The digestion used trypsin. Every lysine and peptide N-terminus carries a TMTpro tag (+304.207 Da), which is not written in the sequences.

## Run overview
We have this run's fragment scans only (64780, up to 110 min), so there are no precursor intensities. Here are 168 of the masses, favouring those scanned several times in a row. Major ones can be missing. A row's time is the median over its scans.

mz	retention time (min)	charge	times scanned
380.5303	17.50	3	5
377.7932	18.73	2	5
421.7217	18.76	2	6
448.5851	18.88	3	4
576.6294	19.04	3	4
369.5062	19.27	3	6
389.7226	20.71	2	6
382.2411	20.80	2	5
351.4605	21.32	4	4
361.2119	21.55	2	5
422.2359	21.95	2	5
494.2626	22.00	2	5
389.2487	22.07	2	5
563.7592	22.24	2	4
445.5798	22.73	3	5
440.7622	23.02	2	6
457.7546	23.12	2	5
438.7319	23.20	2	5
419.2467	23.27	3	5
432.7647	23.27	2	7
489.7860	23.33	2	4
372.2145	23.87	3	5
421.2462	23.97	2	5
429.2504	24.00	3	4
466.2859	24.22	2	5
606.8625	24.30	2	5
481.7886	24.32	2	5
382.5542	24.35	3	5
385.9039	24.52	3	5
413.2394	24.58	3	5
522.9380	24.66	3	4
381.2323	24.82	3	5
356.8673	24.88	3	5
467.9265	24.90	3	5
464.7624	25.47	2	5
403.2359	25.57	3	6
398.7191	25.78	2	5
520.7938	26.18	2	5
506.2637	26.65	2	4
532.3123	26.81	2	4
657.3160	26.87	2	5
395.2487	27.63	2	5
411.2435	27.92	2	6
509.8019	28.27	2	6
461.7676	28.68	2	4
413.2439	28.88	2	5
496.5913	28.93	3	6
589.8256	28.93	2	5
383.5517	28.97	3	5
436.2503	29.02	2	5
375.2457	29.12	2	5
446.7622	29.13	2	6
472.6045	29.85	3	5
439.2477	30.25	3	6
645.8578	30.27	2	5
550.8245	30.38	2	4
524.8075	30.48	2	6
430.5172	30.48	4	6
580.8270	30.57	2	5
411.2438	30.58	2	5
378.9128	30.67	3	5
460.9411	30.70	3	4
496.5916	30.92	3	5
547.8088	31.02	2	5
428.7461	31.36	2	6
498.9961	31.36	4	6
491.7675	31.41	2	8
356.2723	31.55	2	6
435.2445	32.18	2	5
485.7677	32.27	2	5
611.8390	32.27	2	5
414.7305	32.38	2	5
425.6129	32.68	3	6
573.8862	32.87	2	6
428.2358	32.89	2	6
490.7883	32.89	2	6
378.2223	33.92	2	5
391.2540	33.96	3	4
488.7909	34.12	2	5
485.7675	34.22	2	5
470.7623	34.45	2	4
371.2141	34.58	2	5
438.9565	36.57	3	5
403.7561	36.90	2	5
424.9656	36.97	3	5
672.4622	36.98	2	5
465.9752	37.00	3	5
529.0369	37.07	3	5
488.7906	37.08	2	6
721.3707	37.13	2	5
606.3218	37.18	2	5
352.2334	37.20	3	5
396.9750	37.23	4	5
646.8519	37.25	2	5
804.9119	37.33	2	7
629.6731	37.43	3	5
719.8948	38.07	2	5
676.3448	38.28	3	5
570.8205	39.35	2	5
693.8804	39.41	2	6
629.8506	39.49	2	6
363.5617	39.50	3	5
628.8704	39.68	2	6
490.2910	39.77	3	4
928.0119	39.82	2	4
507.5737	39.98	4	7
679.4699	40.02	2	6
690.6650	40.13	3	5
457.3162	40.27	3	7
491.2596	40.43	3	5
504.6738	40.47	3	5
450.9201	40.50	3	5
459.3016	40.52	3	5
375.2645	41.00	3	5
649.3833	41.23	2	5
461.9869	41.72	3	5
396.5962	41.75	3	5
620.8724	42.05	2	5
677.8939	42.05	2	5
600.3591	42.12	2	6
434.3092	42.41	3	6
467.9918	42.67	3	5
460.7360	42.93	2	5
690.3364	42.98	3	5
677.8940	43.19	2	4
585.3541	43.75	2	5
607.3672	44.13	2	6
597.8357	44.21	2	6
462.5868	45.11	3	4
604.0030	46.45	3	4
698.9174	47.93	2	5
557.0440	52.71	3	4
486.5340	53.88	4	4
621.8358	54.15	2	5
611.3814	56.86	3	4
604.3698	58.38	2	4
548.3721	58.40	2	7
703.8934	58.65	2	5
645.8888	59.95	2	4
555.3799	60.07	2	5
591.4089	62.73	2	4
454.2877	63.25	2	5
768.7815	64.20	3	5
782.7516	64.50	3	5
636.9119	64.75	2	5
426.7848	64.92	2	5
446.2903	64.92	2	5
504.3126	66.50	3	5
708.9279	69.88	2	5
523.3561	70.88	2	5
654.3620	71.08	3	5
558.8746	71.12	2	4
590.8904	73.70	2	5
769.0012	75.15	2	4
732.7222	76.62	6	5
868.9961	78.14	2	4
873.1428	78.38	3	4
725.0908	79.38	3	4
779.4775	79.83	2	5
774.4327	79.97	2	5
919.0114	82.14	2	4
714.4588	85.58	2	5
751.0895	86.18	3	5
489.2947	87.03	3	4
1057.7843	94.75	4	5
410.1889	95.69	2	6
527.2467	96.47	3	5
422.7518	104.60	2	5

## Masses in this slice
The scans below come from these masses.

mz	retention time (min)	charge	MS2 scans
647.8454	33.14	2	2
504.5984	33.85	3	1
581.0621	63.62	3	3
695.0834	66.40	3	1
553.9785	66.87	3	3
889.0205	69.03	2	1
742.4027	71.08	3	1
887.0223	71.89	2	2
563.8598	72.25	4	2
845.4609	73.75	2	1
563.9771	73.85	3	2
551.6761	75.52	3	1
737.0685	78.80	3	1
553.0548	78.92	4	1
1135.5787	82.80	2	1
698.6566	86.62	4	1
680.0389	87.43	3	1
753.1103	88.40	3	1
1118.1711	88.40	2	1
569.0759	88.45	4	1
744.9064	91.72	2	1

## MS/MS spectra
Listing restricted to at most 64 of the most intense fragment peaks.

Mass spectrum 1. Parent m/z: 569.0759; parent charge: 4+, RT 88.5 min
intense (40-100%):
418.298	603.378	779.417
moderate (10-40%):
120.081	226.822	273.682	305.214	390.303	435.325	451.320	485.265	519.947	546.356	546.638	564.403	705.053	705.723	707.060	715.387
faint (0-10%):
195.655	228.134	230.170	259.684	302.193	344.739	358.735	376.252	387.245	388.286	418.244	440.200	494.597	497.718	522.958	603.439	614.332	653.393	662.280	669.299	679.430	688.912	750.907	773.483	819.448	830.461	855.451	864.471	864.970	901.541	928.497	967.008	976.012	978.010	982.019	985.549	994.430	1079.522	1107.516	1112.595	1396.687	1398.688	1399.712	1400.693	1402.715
Fragment annotation: 451.320 = y1 +K | 564.403 = y2 +L | 830.461 = y4 +LD[Cation:Ca] | 1112.595 = y7 +PAN | 715.387 = y10^2 +GFI | 750.907 = y11^2 +A | 779.417 = y12^2 +G | 864.471 = y14^2 +GI | 928.497 = y15^2 +Q | 418.298 = b1 +I | 546.356 = b2 +Q | 603.378 = b3 +G | 773.483 = b5 +IG | 901.541 = b7 +AG | 390.303 = a1 | 228.134 = NL internal | 662.280 = PANLD[Cation:Ca]L internal | 120.081 = imm(F) | 305.214 = tag ion | 864.970 = y14^2 M+1
ID: IQGIGAGFIPANLDLK + a calcium ion in place of two protons (+37.947 Da) (site open)
Certainty: fairly confident, 90%

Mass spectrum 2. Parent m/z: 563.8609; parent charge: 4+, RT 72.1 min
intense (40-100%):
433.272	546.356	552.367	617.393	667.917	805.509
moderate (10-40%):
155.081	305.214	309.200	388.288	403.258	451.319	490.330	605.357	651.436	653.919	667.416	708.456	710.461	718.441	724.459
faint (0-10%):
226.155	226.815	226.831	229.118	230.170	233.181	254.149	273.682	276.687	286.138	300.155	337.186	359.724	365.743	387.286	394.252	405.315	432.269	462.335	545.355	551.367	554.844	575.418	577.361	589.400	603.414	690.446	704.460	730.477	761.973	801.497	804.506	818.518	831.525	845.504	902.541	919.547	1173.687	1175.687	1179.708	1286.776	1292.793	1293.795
Fragment annotation: 451.319 = y1 +K | 552.367 = y2 +T | 276.687 = y2^2 | 651.436 = y3 +V | 708.456 = y4 +G | 805.509 = y5 +P | 403.258 = y5^2 | 704.460 = y8^2 +GKL | 761.973 = y9^2 +D | 818.518 = y10^2 +L | 433.272 = b1 +Q | 546.356 = b2 +L | 617.393 = b3 +A | 730.477 = b4 +L | 845.504 = b5 +D | 667.917 = b7^2 +GK | 724.459 = b8^2 +L | 801.497 = b10^2 +PG | 690.446 = y4-H2O | 394.252 = y5-H2O^2 | 589.400 = a3 | 155.081 = PG internal | 229.118 = LD internal | 254.149 = PGV internal | 286.138 = LDG internal | 300.155 = ALD internal | 462.335 = GK-CO internal | 490.330 = GK internal | 603.414 = GKL internal | 605.357 = DGK internal | 718.441 = LDGK internal | 305.214 = tag ion
ID: QLALDGKLPGVTK
Certainty: confident, 99%

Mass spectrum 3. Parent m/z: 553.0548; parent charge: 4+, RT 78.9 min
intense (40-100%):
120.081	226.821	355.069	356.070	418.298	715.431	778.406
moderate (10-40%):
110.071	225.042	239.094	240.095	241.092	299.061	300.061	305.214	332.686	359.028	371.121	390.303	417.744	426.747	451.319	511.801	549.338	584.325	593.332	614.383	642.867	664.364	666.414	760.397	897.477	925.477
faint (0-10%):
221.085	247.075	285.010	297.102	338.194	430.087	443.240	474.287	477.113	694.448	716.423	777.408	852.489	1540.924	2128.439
Fragment annotation: 451.319 = y1 +K | 614.383 = y2 +Y | 715.431 = y3 +T | 852.489 = y4 +H | 426.747 = y4^2 | 511.801 = y6^2 +GI | 593.332 = y7^2 +Y | 642.867 = y8^2 +V | 418.298 = b1 +L | 549.338 = b2 +M | 664.364 = b3 +D | 778.406 = b5 +GG | 925.477 = b6 +F | 417.744 = y4-H2O^2 | 474.287 = y5-H2O^2 | 584.325 = y7-H2O^2 | 760.397 = b5-H2O | 390.303 = a1 | 897.477 = a6 | 247.075 = MD internal | 110.071 = imm(H) | 120.081 = imm(F) | 305.214 = tag ion
ID: LMDGGFVYGIHTYK
Certainty: confident, 99%

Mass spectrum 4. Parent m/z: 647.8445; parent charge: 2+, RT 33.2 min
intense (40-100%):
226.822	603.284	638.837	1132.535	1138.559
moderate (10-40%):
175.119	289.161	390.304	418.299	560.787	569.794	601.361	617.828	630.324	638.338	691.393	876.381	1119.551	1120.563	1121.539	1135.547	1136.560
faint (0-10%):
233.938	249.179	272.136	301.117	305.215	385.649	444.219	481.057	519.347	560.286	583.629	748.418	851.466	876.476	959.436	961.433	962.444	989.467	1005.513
Fragment annotation: no assignments
ID: unidentified

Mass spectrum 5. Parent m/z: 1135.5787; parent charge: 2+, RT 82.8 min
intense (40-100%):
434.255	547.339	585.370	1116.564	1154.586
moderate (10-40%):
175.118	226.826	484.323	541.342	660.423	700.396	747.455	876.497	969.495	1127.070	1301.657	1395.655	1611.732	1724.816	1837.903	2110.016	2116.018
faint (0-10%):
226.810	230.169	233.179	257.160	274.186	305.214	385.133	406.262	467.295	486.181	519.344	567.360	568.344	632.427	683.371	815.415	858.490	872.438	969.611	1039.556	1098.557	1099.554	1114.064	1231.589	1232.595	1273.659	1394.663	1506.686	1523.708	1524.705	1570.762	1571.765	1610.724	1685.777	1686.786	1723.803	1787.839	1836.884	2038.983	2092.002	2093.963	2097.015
Fragment annotation: 175.118 = y1 +R | 274.186 = y2 +V | 484.323 = y4 +PI | 585.370 = y5 +T | 700.396 = y6 +D | 815.415 = y7 +D | 872.438 = y8 +G | 969.495 = y9 +P | 1116.564 = y10 +F | 1231.589 = y11 +D | 1394.663 = y12 +Y | 1523.708 = y13 +Q[Deamidated] | 1610.724 = y14 +S | 1723.803 = y15 +L | 1836.884 = y16 +L | 434.255 = b1 +E | 547.339 = b2 +L | 660.423 = b3 +L | 747.455 = b4 +S | 876.497 = b5 +Q[Deamidated] | 1039.556 = b6 +Y | 1154.586 = b7 +D | 1301.657 = b8 +F | 1570.762 = b11 +PGD | 1685.777 = b12 +D | 257.160 = y2-NH3 | 467.295 = y4-NH3 | 567.360 = y5-H2O | 568.344 = y5-NH3 | 683.371 = y6-NH3 | 1098.557 = y10-H2O | 1506.686 = y13-NH3 | 858.490 = b5-H2O | 406.262 = a1 | 519.344 = a2 | 632.427 = a3 | 1273.659 = a8 | 1127.070 = p-NH3^2 | 385.133 = PGDD internal | 486.181 = PGDDT internal | 305.214 = tag ion | 1232.595 = y11 M+1 | 1395.655 = y12 M+1 | 1524.705 = y13 M+1 | 1571.765 = b11 M+1 | 1686.786 = b12 M+1
ID: ELLSQ[Deamidated]YDFPGDDTPIVR
Certainty: confident, 99%

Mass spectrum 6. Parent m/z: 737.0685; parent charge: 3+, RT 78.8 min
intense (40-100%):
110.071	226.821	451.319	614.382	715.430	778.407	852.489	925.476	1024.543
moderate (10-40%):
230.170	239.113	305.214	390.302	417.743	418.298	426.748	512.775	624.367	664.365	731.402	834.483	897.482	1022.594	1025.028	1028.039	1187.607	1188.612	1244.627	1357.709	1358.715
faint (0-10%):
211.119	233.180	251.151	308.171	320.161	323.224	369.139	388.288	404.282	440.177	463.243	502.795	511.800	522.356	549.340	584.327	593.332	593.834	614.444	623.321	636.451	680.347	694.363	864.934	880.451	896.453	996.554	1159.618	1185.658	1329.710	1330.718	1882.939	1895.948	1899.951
The same neutral mass as scan 3, at another charge and at about the same time. Shared peaks include scan 3's b6, y1, y2, y3, y4, y4^2, y6^2 and y7^2.
Fragment annotation: 451.319 = y1 +K | 614.382 = y2 +Y | 715.430 = y3 +T | 852.489 = y4 +H | 426.748 = y4^2 | 1022.594 = y6 +GI | 511.800 = y6^2 | 1185.658 = y7 +Y | 593.332 = y7^2 | 896.453 = y13^2 | 418.298 = b1 +L | 549.340 = b2 +M | 664.365 = b3 +D | 778.407 = b5 +GG | 925.476 = b6 +F | 1024.543 = b7 +V | 1187.607 = b8 +Y | 1244.627 = b9 +G | 1357.709 = b10 +I | 834.483 = y4-H2O | 417.743 = y4-H2O^2 | 502.795 = y6-H2O^2 | 584.327 = y7-H2O^2 | 390.302 = a1 | 897.482 = a6 | 996.554 = a7 | 1159.618 = a8 | 1329.710 = a10 | 211.119 = HT-CO internal | 239.113 = HT internal | 251.151 = IH internal | 308.171 = GIH internal | 320.161 = VYG internal | 110.071 = imm(H) | 305.214 = tag ion | 593.834 = y7^2 M+1 | 1188.612 = b8 M+1 | 1330.718 = a10 M+1 | 1358.715 = b10 M+1
ID: LMDGGFVYGIHTYK
Certainty: confident, 99%

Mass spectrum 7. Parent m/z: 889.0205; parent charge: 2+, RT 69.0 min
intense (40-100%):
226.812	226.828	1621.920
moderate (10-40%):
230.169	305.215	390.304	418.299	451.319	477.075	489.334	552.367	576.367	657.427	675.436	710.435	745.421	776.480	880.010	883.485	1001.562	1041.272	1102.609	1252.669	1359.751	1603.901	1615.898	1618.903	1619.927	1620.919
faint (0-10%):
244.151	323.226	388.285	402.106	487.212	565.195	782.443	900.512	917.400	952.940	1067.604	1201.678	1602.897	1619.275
Fragment annotation: 451.319 = y1 +K | 552.367 = y2 +T | 710.435 = y4 +GT | 900.512 = y5 +W[Trp->Kynurenin] | 1001.562 = y6 +T | 1102.609 = y7 +T | 1201.678 = y8 +V | 1359.751 = y10 +AS | 418.299 = b1 +I | 489.334 = b2 +A | 576.367 = b3 +S | 675.436 = b4 +V | 776.480 = b5 +T | 1067.604 = b7 +TW[Trp->Kynurenin] | 883.485 = y5-NH3 | 657.427 = b4-H2O | 390.304 = a1 | 880.010 = p-H2O^2 | 305.215 = tag ion
ID: IASVTTW[Trp->Kynurenin]GTTK
Certainty: fairly confident, 90%

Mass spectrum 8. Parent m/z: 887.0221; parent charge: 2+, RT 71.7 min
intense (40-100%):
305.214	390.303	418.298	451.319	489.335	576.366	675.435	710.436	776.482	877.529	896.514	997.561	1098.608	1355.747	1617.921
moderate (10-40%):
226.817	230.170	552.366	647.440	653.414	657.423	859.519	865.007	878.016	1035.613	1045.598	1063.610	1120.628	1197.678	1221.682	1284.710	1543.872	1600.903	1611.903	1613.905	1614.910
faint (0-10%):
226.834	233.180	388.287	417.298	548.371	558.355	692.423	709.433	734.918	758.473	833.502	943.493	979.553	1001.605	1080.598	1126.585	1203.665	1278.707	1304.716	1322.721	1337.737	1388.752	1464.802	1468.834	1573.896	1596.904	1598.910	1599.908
Relative to scan 7, this peptide measures about 4.00 Da lighter. Shared peaks include scan 7's b1, b2, b3, b4, b5, y1, y2 and y4. Shifted by that mass: scan 7's b7 to 1063.610, y5 to 896.514, y6 to 997.561, y7 to 1098.608, y8 to 1197.678.
Fragment annotation: 451.319 = y1 +K | 552.366 = y2 +T | 653.414 = y3 +T | 710.436 = y4 +G | 896.514 = y5 +W | 997.561 = y6 +T | 1098.608 = y7 +T | 1197.678 = y8 +V | 1284.710 = y9 +S | 1355.747 = y10 +A | 418.298 = b1 +I | 489.335 = b2 +A | 576.366 = b3 +S | 675.435 = b4 +V | 776.482 = b5 +T | 877.529 = b6 +T | 1063.610 = b7 +W | 1120.628 = b8 +G | 1221.682 = b9 +T | 1322.721 = b10 +T | 692.423 = y4-H2O | 979.553 = y6-H2O | 1080.598 = y7-H2O | 1337.737 = y10-H2O | 558.355 = b3-H2O | 657.423 = b4-H2O | 758.473 = b5-H2O | 859.519 = b6-H2O | 1045.598 = b7-H2O | 1203.665 = b9-H2O | 1304.716 = b10-H2O | 390.303 = a1 | 548.371 = a3 | 647.440 = a4 | 1035.613 = a7 | 878.016 = p-H2O^2 | 305.214 = tag ion
ID: IASVTTWGTTK
Certainty: confident, 99%

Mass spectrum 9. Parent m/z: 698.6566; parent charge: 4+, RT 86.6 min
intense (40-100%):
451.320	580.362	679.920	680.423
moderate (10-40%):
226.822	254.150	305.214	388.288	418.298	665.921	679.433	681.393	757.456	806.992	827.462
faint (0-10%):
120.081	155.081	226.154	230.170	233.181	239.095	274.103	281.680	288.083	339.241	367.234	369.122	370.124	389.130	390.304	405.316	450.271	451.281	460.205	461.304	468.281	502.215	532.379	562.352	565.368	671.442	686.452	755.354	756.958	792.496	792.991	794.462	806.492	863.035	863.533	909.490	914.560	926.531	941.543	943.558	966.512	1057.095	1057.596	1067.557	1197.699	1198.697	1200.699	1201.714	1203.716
Fragment annotation: 451.320 = y1 +K | 580.362 = y2 +Q[Deamidated] | 679.433 = y3 +V | 794.462 = y4 +D | 909.490 = y5 +D | 966.512 = y6 +G | 1067.557 = y7 +T | 418.298 = b1 +I | 565.368 = b2 +F | 827.462 = b4 +DF | 926.531 = b5 +V | 679.920 = b6^2 +K | 756.958 = b8^2 +PG | 806.492 = b9^2 +V | 863.035 = b10^2 +I | 1057.095 = b14^2 | 562.352 = y2-H2O | 390.304 = a1 | 155.081 = PG internal | 254.150 = PGV internal | 274.103 = TGD internal | 288.083 = GDD internal | 367.234 = PGVI internal | 389.130 = TGDD internal | 468.281 = PGVIT internal | 532.379 = VK internal | 686.452 = VKPG internal | 120.081 = imm(F) | 305.214 = tag ion | 680.423 = b6^2 M+1
ID: IFDFVKPGVITGDDVQ[Deamidated]K
Certainty: confident, 99%

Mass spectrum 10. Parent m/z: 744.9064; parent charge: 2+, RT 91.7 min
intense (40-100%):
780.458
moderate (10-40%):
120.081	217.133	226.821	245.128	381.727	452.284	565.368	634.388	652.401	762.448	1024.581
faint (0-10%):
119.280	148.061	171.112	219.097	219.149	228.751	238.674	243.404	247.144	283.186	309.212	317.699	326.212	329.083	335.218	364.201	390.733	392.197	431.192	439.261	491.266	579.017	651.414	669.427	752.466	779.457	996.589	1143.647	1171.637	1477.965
Fragment annotation: 148.061 = y1 +E | 219.097 = y2 +A | 452.284 = b1 +F | 565.368 = b2 +L | 652.401 = b3 +S | 780.458 = b4 +Q | 1024.581 = b6 +PF | 634.388 = b3-H2O | 762.448 = b4-H2O | 752.466 = a4 | 996.589 = a6 | 171.112 = VA internal | 217.133 = PF-CO internal | 219.149 = FV-CO internal | 245.128 = PF internal | 247.144 = FV internal | 392.197 = PFF internal | 491.266 = PFFV internal | 120.081 = imm(F)
ID: FLSQPFFVAE
Certainty: confident, 99%

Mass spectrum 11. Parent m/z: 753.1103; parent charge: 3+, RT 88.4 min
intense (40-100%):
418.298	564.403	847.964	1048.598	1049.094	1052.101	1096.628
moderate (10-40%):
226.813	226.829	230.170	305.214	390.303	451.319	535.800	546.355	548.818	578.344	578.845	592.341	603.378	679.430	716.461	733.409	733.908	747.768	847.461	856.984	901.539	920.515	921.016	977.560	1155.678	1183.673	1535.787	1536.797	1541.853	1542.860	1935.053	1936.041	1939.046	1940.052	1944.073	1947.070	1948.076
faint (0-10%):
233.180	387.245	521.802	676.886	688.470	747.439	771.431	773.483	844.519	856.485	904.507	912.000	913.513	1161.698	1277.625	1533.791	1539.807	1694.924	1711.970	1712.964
Against scan 1, this peptide measures about 15.97 Da lighter. Recurring here: that scan's b1, b2, b3, b5, b7, y1 and y2. Moved by the same mass, divided by the ion's charge: that scan's y7 to 1096.628, y12^2 to 771.431, y14^2 to 856.485, y15^2 to 920.515.
Fragment annotation: 451.319 = y1 +K | 564.403 = y2 +L | 1096.628 = y7 | 548.818 = y7^2 | 1541.853 = y12 | 771.431 = y12^2 | 1711.970 = y14 +GI | 856.485 = y14^2 | 920.515 = y15^2 +Q | 418.298 = b1 +I | 546.355 = b2 +Q | 603.378 = b3 +G | 716.461 = b4 +I | 773.483 = b5 +G | 844.519 = b6 +A | 901.539 = b7 +G | 1161.698 = b9 +FI | 1694.924 = y14-NH3 | 912.000 = y15-NH3^2 | 390.303 = a1 | 688.470 = a4 | 747.439 = p-NH3^3 | 305.214 = tag ion | 747.768 = p-NH3^3 M+1 | 856.984 = y14^2 M+1 | 921.016 = y15^2 M+1 | 1542.860 = y12 M+1 | 1712.964 = y14 M+1
ID: IQGIGAGFIPANLDLK, carrying a sodium ion in place of a proton (+21.982 Da) at an undetermined site
Certainty: fairly confident, 90%

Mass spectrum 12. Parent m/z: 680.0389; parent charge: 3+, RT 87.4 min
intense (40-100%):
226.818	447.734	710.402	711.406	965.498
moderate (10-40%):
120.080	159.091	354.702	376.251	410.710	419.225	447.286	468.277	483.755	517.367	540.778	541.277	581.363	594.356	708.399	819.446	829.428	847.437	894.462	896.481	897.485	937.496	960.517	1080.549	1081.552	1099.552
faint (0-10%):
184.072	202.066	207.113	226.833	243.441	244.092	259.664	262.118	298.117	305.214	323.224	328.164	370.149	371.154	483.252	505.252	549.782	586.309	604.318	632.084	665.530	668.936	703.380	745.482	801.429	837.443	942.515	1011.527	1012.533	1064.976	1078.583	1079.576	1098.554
Fragment annotation: 505.252 = y4 | 604.318 = y5 +V | 703.380 = y6 +V | 847.437 = y8 +GS | 960.517 = y9 +L | 376.251 = b1 +A | 447.286 = b2 +A | 594.356 = b3 +F | 708.399 = b4 +N | 837.443 = b5 +E | 894.462 = b6 +G | 965.498 = b7 +A | 1078.583 = b8 +I | 586.309 = y5-H2O | 829.428 = y8-H2O | 942.515 = y9-H2O | 120.080 = imm(F) | 305.214 = tag ion
ID: AAFNEGAILGSVVNFS[Dehydrated]R
Certainty: fairly confident, 85%

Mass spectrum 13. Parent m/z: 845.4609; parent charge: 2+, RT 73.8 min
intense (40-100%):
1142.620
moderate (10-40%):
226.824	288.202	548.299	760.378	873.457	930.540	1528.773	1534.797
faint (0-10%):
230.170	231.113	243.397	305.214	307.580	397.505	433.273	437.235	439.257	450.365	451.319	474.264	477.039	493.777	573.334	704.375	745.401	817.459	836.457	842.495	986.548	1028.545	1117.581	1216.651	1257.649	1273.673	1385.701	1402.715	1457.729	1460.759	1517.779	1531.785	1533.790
Fragment annotation: 288.202 = y2 +IR | 474.264 = y4 +GE | 573.334 = y5 +V | 704.375 = y6 +M | 817.459 = y7 +I | 930.540 = y8 +I | 1142.620 = y10 +PD | 1257.649 = y11 +D | 433.273 = b1 +Q | 548.299 = b2 +D | 760.378 = b4 +PD | 873.457 = b5 +I | 986.548 = b6 +I | 1117.581 = b7 +M | 1216.651 = b8 +V | 1273.673 = b9 +G | 1402.715 = b10 +E | 1028.545 = y9-NH3 | 1385.701 = b10-NH3 | 836.457 = p-H2O^2 | 231.113 = MV internal | 305.214 = tag ion
ID: QDPDIIMVGEIR
Certainty: confident, 99%

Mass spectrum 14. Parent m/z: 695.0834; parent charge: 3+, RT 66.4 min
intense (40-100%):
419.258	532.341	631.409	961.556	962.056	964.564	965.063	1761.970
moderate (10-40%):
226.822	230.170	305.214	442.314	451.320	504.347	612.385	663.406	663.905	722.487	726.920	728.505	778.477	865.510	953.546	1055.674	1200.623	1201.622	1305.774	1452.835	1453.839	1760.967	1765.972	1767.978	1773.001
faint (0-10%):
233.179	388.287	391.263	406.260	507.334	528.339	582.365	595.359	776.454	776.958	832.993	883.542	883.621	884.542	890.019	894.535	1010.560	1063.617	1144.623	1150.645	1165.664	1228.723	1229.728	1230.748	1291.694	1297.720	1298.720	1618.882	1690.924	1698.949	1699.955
Fragment annotation: 451.320 = y1 +K | 883.621 = y2 +K | 442.314 = y2^2 | 1055.674 = y4 +GD | 528.339 = y4^2 | 1305.774 = y6 +SY | 1452.835 = y7 +F | 726.920 = y7^2 | 776.454 = y8^2 +V | 832.993 = y9^2 +L | 419.258 = b1 +N | 532.341 = b2 +L | 631.409 = b3 +V | 778.477 = b4 +F | 865.510 = b5 +S | 1200.623 = b8 +YGD | 1010.560 = b6-H2O | 391.263 = a1 | 504.347 = a2 | 305.214 = tag ion | 776.958 = y8^2 M+1 | 1201.622 = b8 M+1 | 1453.839 = y7 M+1
ID: NLVFSYGDKK
Certainty: confident, 99%

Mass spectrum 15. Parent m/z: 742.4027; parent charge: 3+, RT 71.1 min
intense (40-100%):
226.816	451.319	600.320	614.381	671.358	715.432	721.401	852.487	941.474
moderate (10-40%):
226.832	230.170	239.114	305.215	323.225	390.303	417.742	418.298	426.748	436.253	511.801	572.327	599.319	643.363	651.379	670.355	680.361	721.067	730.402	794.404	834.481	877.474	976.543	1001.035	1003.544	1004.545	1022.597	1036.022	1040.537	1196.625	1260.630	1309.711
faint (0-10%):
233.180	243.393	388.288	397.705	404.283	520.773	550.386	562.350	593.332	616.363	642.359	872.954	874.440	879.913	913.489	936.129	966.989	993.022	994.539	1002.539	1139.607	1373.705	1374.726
Compared with scan 3, the neutral mass is about 16.00 Da heavier. The peaks in common include scan 3's b1, y1, y2, y3, y4, y4^2, y6^2 and y7^2. Shifted by that mass: scan 3's b3 to 680.361, b5 to 794.404, b6 to 941.474.
Fragment annotation: 451.319 = y1 +K | 614.381 = y2 +Y | 715.432 = y3 +T | 852.487 = y4 +H | 426.748 = y4^2 | 1022.597 = y6 +GI | 511.801 = y6^2 | 593.332 = y7^2 +Y | 418.298 = b1 +L | 680.361 = b3 +M[Oxidation]D | 794.404 = b5 +GG | 941.474 = b6 +F | 1040.537 = b7 +V | 1260.630 = b9 +YG | 1373.705 = b10 +I | 834.481 = y4-H2O | 417.742 = y4-H2O^2 | 616.363 = b3-CH4SO | 730.402 = b5-CH4SO | 877.474 = b6-CH4SO | 976.543 = b7-CH4SO | 1139.607 = b8-CH4SO | 1196.625 = b9-CH4SO | 1309.711 = b10-CH4SO | 390.303 = a1 | 721.067 = p-CH4SO^3 | 305.215 = tag ion
ID: LM[Oxidation]DGGFVYGIHTYK
Certainty: confident, 99%

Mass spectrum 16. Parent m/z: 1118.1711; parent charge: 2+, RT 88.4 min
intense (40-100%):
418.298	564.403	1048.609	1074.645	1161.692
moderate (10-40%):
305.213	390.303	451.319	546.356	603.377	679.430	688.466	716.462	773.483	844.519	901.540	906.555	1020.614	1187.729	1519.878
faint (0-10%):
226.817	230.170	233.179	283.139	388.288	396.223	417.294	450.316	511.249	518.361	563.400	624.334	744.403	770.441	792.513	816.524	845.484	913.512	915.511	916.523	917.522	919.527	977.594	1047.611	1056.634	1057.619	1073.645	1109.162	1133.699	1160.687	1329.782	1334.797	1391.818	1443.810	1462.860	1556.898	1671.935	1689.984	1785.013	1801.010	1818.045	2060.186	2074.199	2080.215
Against scan 11, this peptide measures about 21.98 Da lighter. Recurring here: that scan's b3, b4, b5, b6, b7, b9, y1 and y2. Moved by the same mass: that scan's y7 to 1074.645, y12 to 1519.878, y14 to 1689.984.
Fragment annotation: 451.319 = y1 +K | 564.403 = y2 +L | 679.430 = y3 +D | 792.513 = y4 +L | 906.555 = y5 +N | 977.594 = y6 +A | 1074.645 = y7 +P | 1187.729 = y8 +I | 1334.797 = y9 +F | 1391.818 = y10 +G | 1462.860 = y11 +A | 1519.878 = y12 +G | 1689.984 = y14 +GI | 1818.045 = y15 +Q | 418.298 = b1 +I | 546.356 = b2 +Q | 603.377 = b3 +G | 716.462 = b4 +I | 773.483 = b5 +G | 844.519 = b6 +A | 901.540 = b7 +G | 1048.609 = b8 +F | 1161.692 = b9 +I | 1329.782 = b11 +PA | 1556.898 = b13 +NL | 1671.935 = b14 +D | 1785.013 = b15 +L | 1056.634 = y7-H2O | 1057.619 = y7-NH3 | 1801.010 = y15-NH3 | 390.303 = a1 | 518.361 = a2 | 688.466 = a4 | 816.524 = a6 | 1020.614 = a8 | 1133.699 = a9 | 1109.162 = p-H2O^2 | 283.139 = PAN internal | 396.223 = IPAN internal | 511.249 = PANLD internal | 624.334 = PANLDL internal | 305.213 = tag ion
ID: IQGIGAGFIPANLDLK
Certainty: confident, 99%

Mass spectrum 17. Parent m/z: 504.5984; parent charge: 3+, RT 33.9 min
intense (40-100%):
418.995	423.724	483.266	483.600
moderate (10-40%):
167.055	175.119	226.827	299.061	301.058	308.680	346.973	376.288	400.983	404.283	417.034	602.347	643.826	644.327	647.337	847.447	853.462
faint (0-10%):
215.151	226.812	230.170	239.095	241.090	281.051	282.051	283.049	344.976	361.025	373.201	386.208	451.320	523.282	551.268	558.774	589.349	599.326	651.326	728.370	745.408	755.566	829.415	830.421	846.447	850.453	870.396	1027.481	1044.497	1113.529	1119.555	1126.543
Fragment annotation: 175.119 = y1 +R | 308.680 = y5^2 | 373.201 = y6^2 +E | 846.447 = y7 +T | 423.724 = y7^2 | 404.283 = b1 +V | 599.326 = y5-NH3 | 728.370 = y6-NH3 | 829.415 = y7-NH3 | 602.347 = b3-CH4SO | 376.288 = a1 | 483.266 = p-CH4SO^3
ID: VM[Oxidation]DTEGRIDR
Certainty: confident, 99%

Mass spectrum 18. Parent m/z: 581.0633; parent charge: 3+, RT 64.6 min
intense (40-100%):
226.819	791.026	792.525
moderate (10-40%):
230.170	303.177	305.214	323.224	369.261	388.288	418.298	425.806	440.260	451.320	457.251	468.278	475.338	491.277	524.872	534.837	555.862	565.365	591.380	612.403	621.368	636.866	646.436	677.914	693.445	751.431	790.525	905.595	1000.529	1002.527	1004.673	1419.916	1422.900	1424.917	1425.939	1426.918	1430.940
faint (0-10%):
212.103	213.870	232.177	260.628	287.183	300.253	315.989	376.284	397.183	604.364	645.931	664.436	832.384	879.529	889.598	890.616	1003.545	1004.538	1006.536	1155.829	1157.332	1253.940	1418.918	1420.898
Fragment annotation: 451.320 = y1 +K | 693.445 = y3 +IE | 905.595 = y5 +LV | 1004.673 = y6 +V | 369.261 = b1^2 +K | 475.338 = b3^2 +VL | 524.872 = b4^2 +V | 645.931 = b6^2 +IE | 305.214 = tag ion | 646.436 = b6^2 M+1
ID: KVLVIEK
Certainty: fairly confident, 90%

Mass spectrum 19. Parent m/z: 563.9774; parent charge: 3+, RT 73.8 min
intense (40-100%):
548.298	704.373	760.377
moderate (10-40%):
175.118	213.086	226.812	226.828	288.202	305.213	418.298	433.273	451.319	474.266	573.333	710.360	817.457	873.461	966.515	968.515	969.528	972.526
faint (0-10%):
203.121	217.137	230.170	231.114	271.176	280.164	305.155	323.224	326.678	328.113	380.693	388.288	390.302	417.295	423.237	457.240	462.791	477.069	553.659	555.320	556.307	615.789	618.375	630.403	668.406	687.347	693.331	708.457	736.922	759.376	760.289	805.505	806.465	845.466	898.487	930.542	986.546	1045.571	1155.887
Same neutral mass as scan 13, at another charge and at about the same time. Shared peaks include that scan's b5, b6, y2, y4, y5, y6, y7 and y8.
Fragment annotation: 175.118 = y1 +R | 288.202 = y2 +I | 474.266 = y4 +GE | 573.333 = y5 +V | 704.373 = y6 +M | 817.457 = y7 +I | 930.542 = y8 +I | 1045.571 = y9 +D | 433.273 = b1 +Q | 548.298 = b2 +D | 760.377 = b4 +PD | 873.461 = b5 +I | 986.546 = b6 +I | 271.176 = y2-NH3 | 457.240 = y4-NH3 | 555.320 = y5-H2O | 556.307 = y5-NH3 | 687.347 = y6-NH3 | 845.466 = a5 | 203.121 = MV-CO internal | 213.086 = DP internal | 231.114 = MV internal | 328.113 = DPD internal | 305.213 = tag ion
ID: QDPDIIMVGEIR
Certainty: confident, 99%

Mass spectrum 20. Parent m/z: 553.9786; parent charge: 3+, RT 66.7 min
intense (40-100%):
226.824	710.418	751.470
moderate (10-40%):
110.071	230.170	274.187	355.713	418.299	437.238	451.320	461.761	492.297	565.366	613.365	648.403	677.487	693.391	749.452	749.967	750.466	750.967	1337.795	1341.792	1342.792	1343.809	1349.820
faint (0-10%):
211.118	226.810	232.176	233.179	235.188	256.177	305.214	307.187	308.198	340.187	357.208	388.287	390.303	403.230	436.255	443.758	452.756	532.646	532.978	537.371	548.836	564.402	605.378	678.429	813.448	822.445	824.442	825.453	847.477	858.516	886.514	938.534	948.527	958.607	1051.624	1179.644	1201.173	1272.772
Fragment annotation: 274.187 = y2 +VR | 403.230 = y3 +E | 613.365 = y5 +PL | 307.187 = y5^2 | 710.418 = y6 +P | 355.713 = y6^2 | 847.477 = y7 +H | 948.527 = y8 +T | 418.299 = b1 +L | 565.366 = b2 +F | 813.448 = b4 +M[Oxidation]T | 256.177 = y2-H2O | 693.391 = y6-NH3 | 648.403 = b3-CH4SO | 749.452 = b4-CH4SO | 886.514 = b5-CH4SO | 390.303 = a1 | 537.371 = a2 | 532.646 = p-CH4SO^3 | 308.198 = PPL internal | 340.187 = PLE internal | 437.238 = PPLE internal | 110.071 = imm(H) | 305.214 = tag ion | 532.978 = p-CH4SO^3 M+1
ID: LFM[Oxidation]THPPLEVR
Certainty: confident, 99%

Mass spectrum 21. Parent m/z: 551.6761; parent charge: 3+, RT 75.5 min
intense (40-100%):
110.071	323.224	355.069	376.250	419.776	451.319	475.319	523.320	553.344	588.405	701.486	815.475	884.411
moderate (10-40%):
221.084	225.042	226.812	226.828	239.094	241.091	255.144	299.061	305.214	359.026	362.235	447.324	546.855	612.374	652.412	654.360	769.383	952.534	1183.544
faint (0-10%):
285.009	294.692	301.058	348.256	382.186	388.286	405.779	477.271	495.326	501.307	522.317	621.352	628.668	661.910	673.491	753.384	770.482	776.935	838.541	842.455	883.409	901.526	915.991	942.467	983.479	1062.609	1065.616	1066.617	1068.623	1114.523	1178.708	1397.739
Fragment annotation: 553.344 = y5 | 652.412 = y6 +V | 815.475 = y7 +Y | 952.534 = y8 +H | 1065.616 = y9 +I | 1178.708 = y10 +I | 362.235 = b1 +G | 475.319 = b2 +I | 588.405 = b3 +I | 701.486 = b4 +I | 838.541 = b5 +H | 419.776 = b5^2 | 501.307 = b6^2 +Y | 255.144 = y2-NH3 | 447.324 = a2 | 673.491 = a4 | 110.071 = imm(H) | 305.214 = tag ion | 1066.617 = y9 M+1
ID: GIIIHYVPALPR
Certainty: confident, 99%

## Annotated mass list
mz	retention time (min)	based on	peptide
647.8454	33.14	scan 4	no label
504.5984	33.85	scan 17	VM[Oxidation]DTEGRIDR
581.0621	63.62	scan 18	KVLVIEK
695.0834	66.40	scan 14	NLVFSYGDKK
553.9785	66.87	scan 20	LFM[Oxidation]THPPLEVR
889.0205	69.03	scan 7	IASVTTW[Trp->Kynurenin]GTTK
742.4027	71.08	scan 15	LM[Oxidation]DGGFVYGIHTYK
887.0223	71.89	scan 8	IASVTTWGTTK
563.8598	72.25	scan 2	QLALDGKLPGVTK
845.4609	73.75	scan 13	QDPDIIMVGEIR
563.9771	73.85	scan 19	QDPDIIMVGEIR
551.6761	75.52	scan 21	GIIIHYVPALPR
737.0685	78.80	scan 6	LMDGGFVYGIHTYK
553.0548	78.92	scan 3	LMDGGFVYGIHTYK
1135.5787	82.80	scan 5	ELLSQ[Deamidated]YDFPGDDTPIVR
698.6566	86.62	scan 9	IFDFVKPGVITGDDVQ[Deamidated]K
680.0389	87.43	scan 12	AAFNEGAILGSVVNFS[Dehydrated]R
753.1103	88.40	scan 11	IQGIGAGFIPANLDLK with a sodium ion in place of a proton (+21.982 Da); the site is not settled
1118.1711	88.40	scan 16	IQGIGAGFIPANLDLK
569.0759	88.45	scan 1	IQGIGAGFIPANLDLK and a calcium ion in place of two protons (+37.947 Da), position not fixed by the fragments
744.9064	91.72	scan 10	FLSQPFFVAE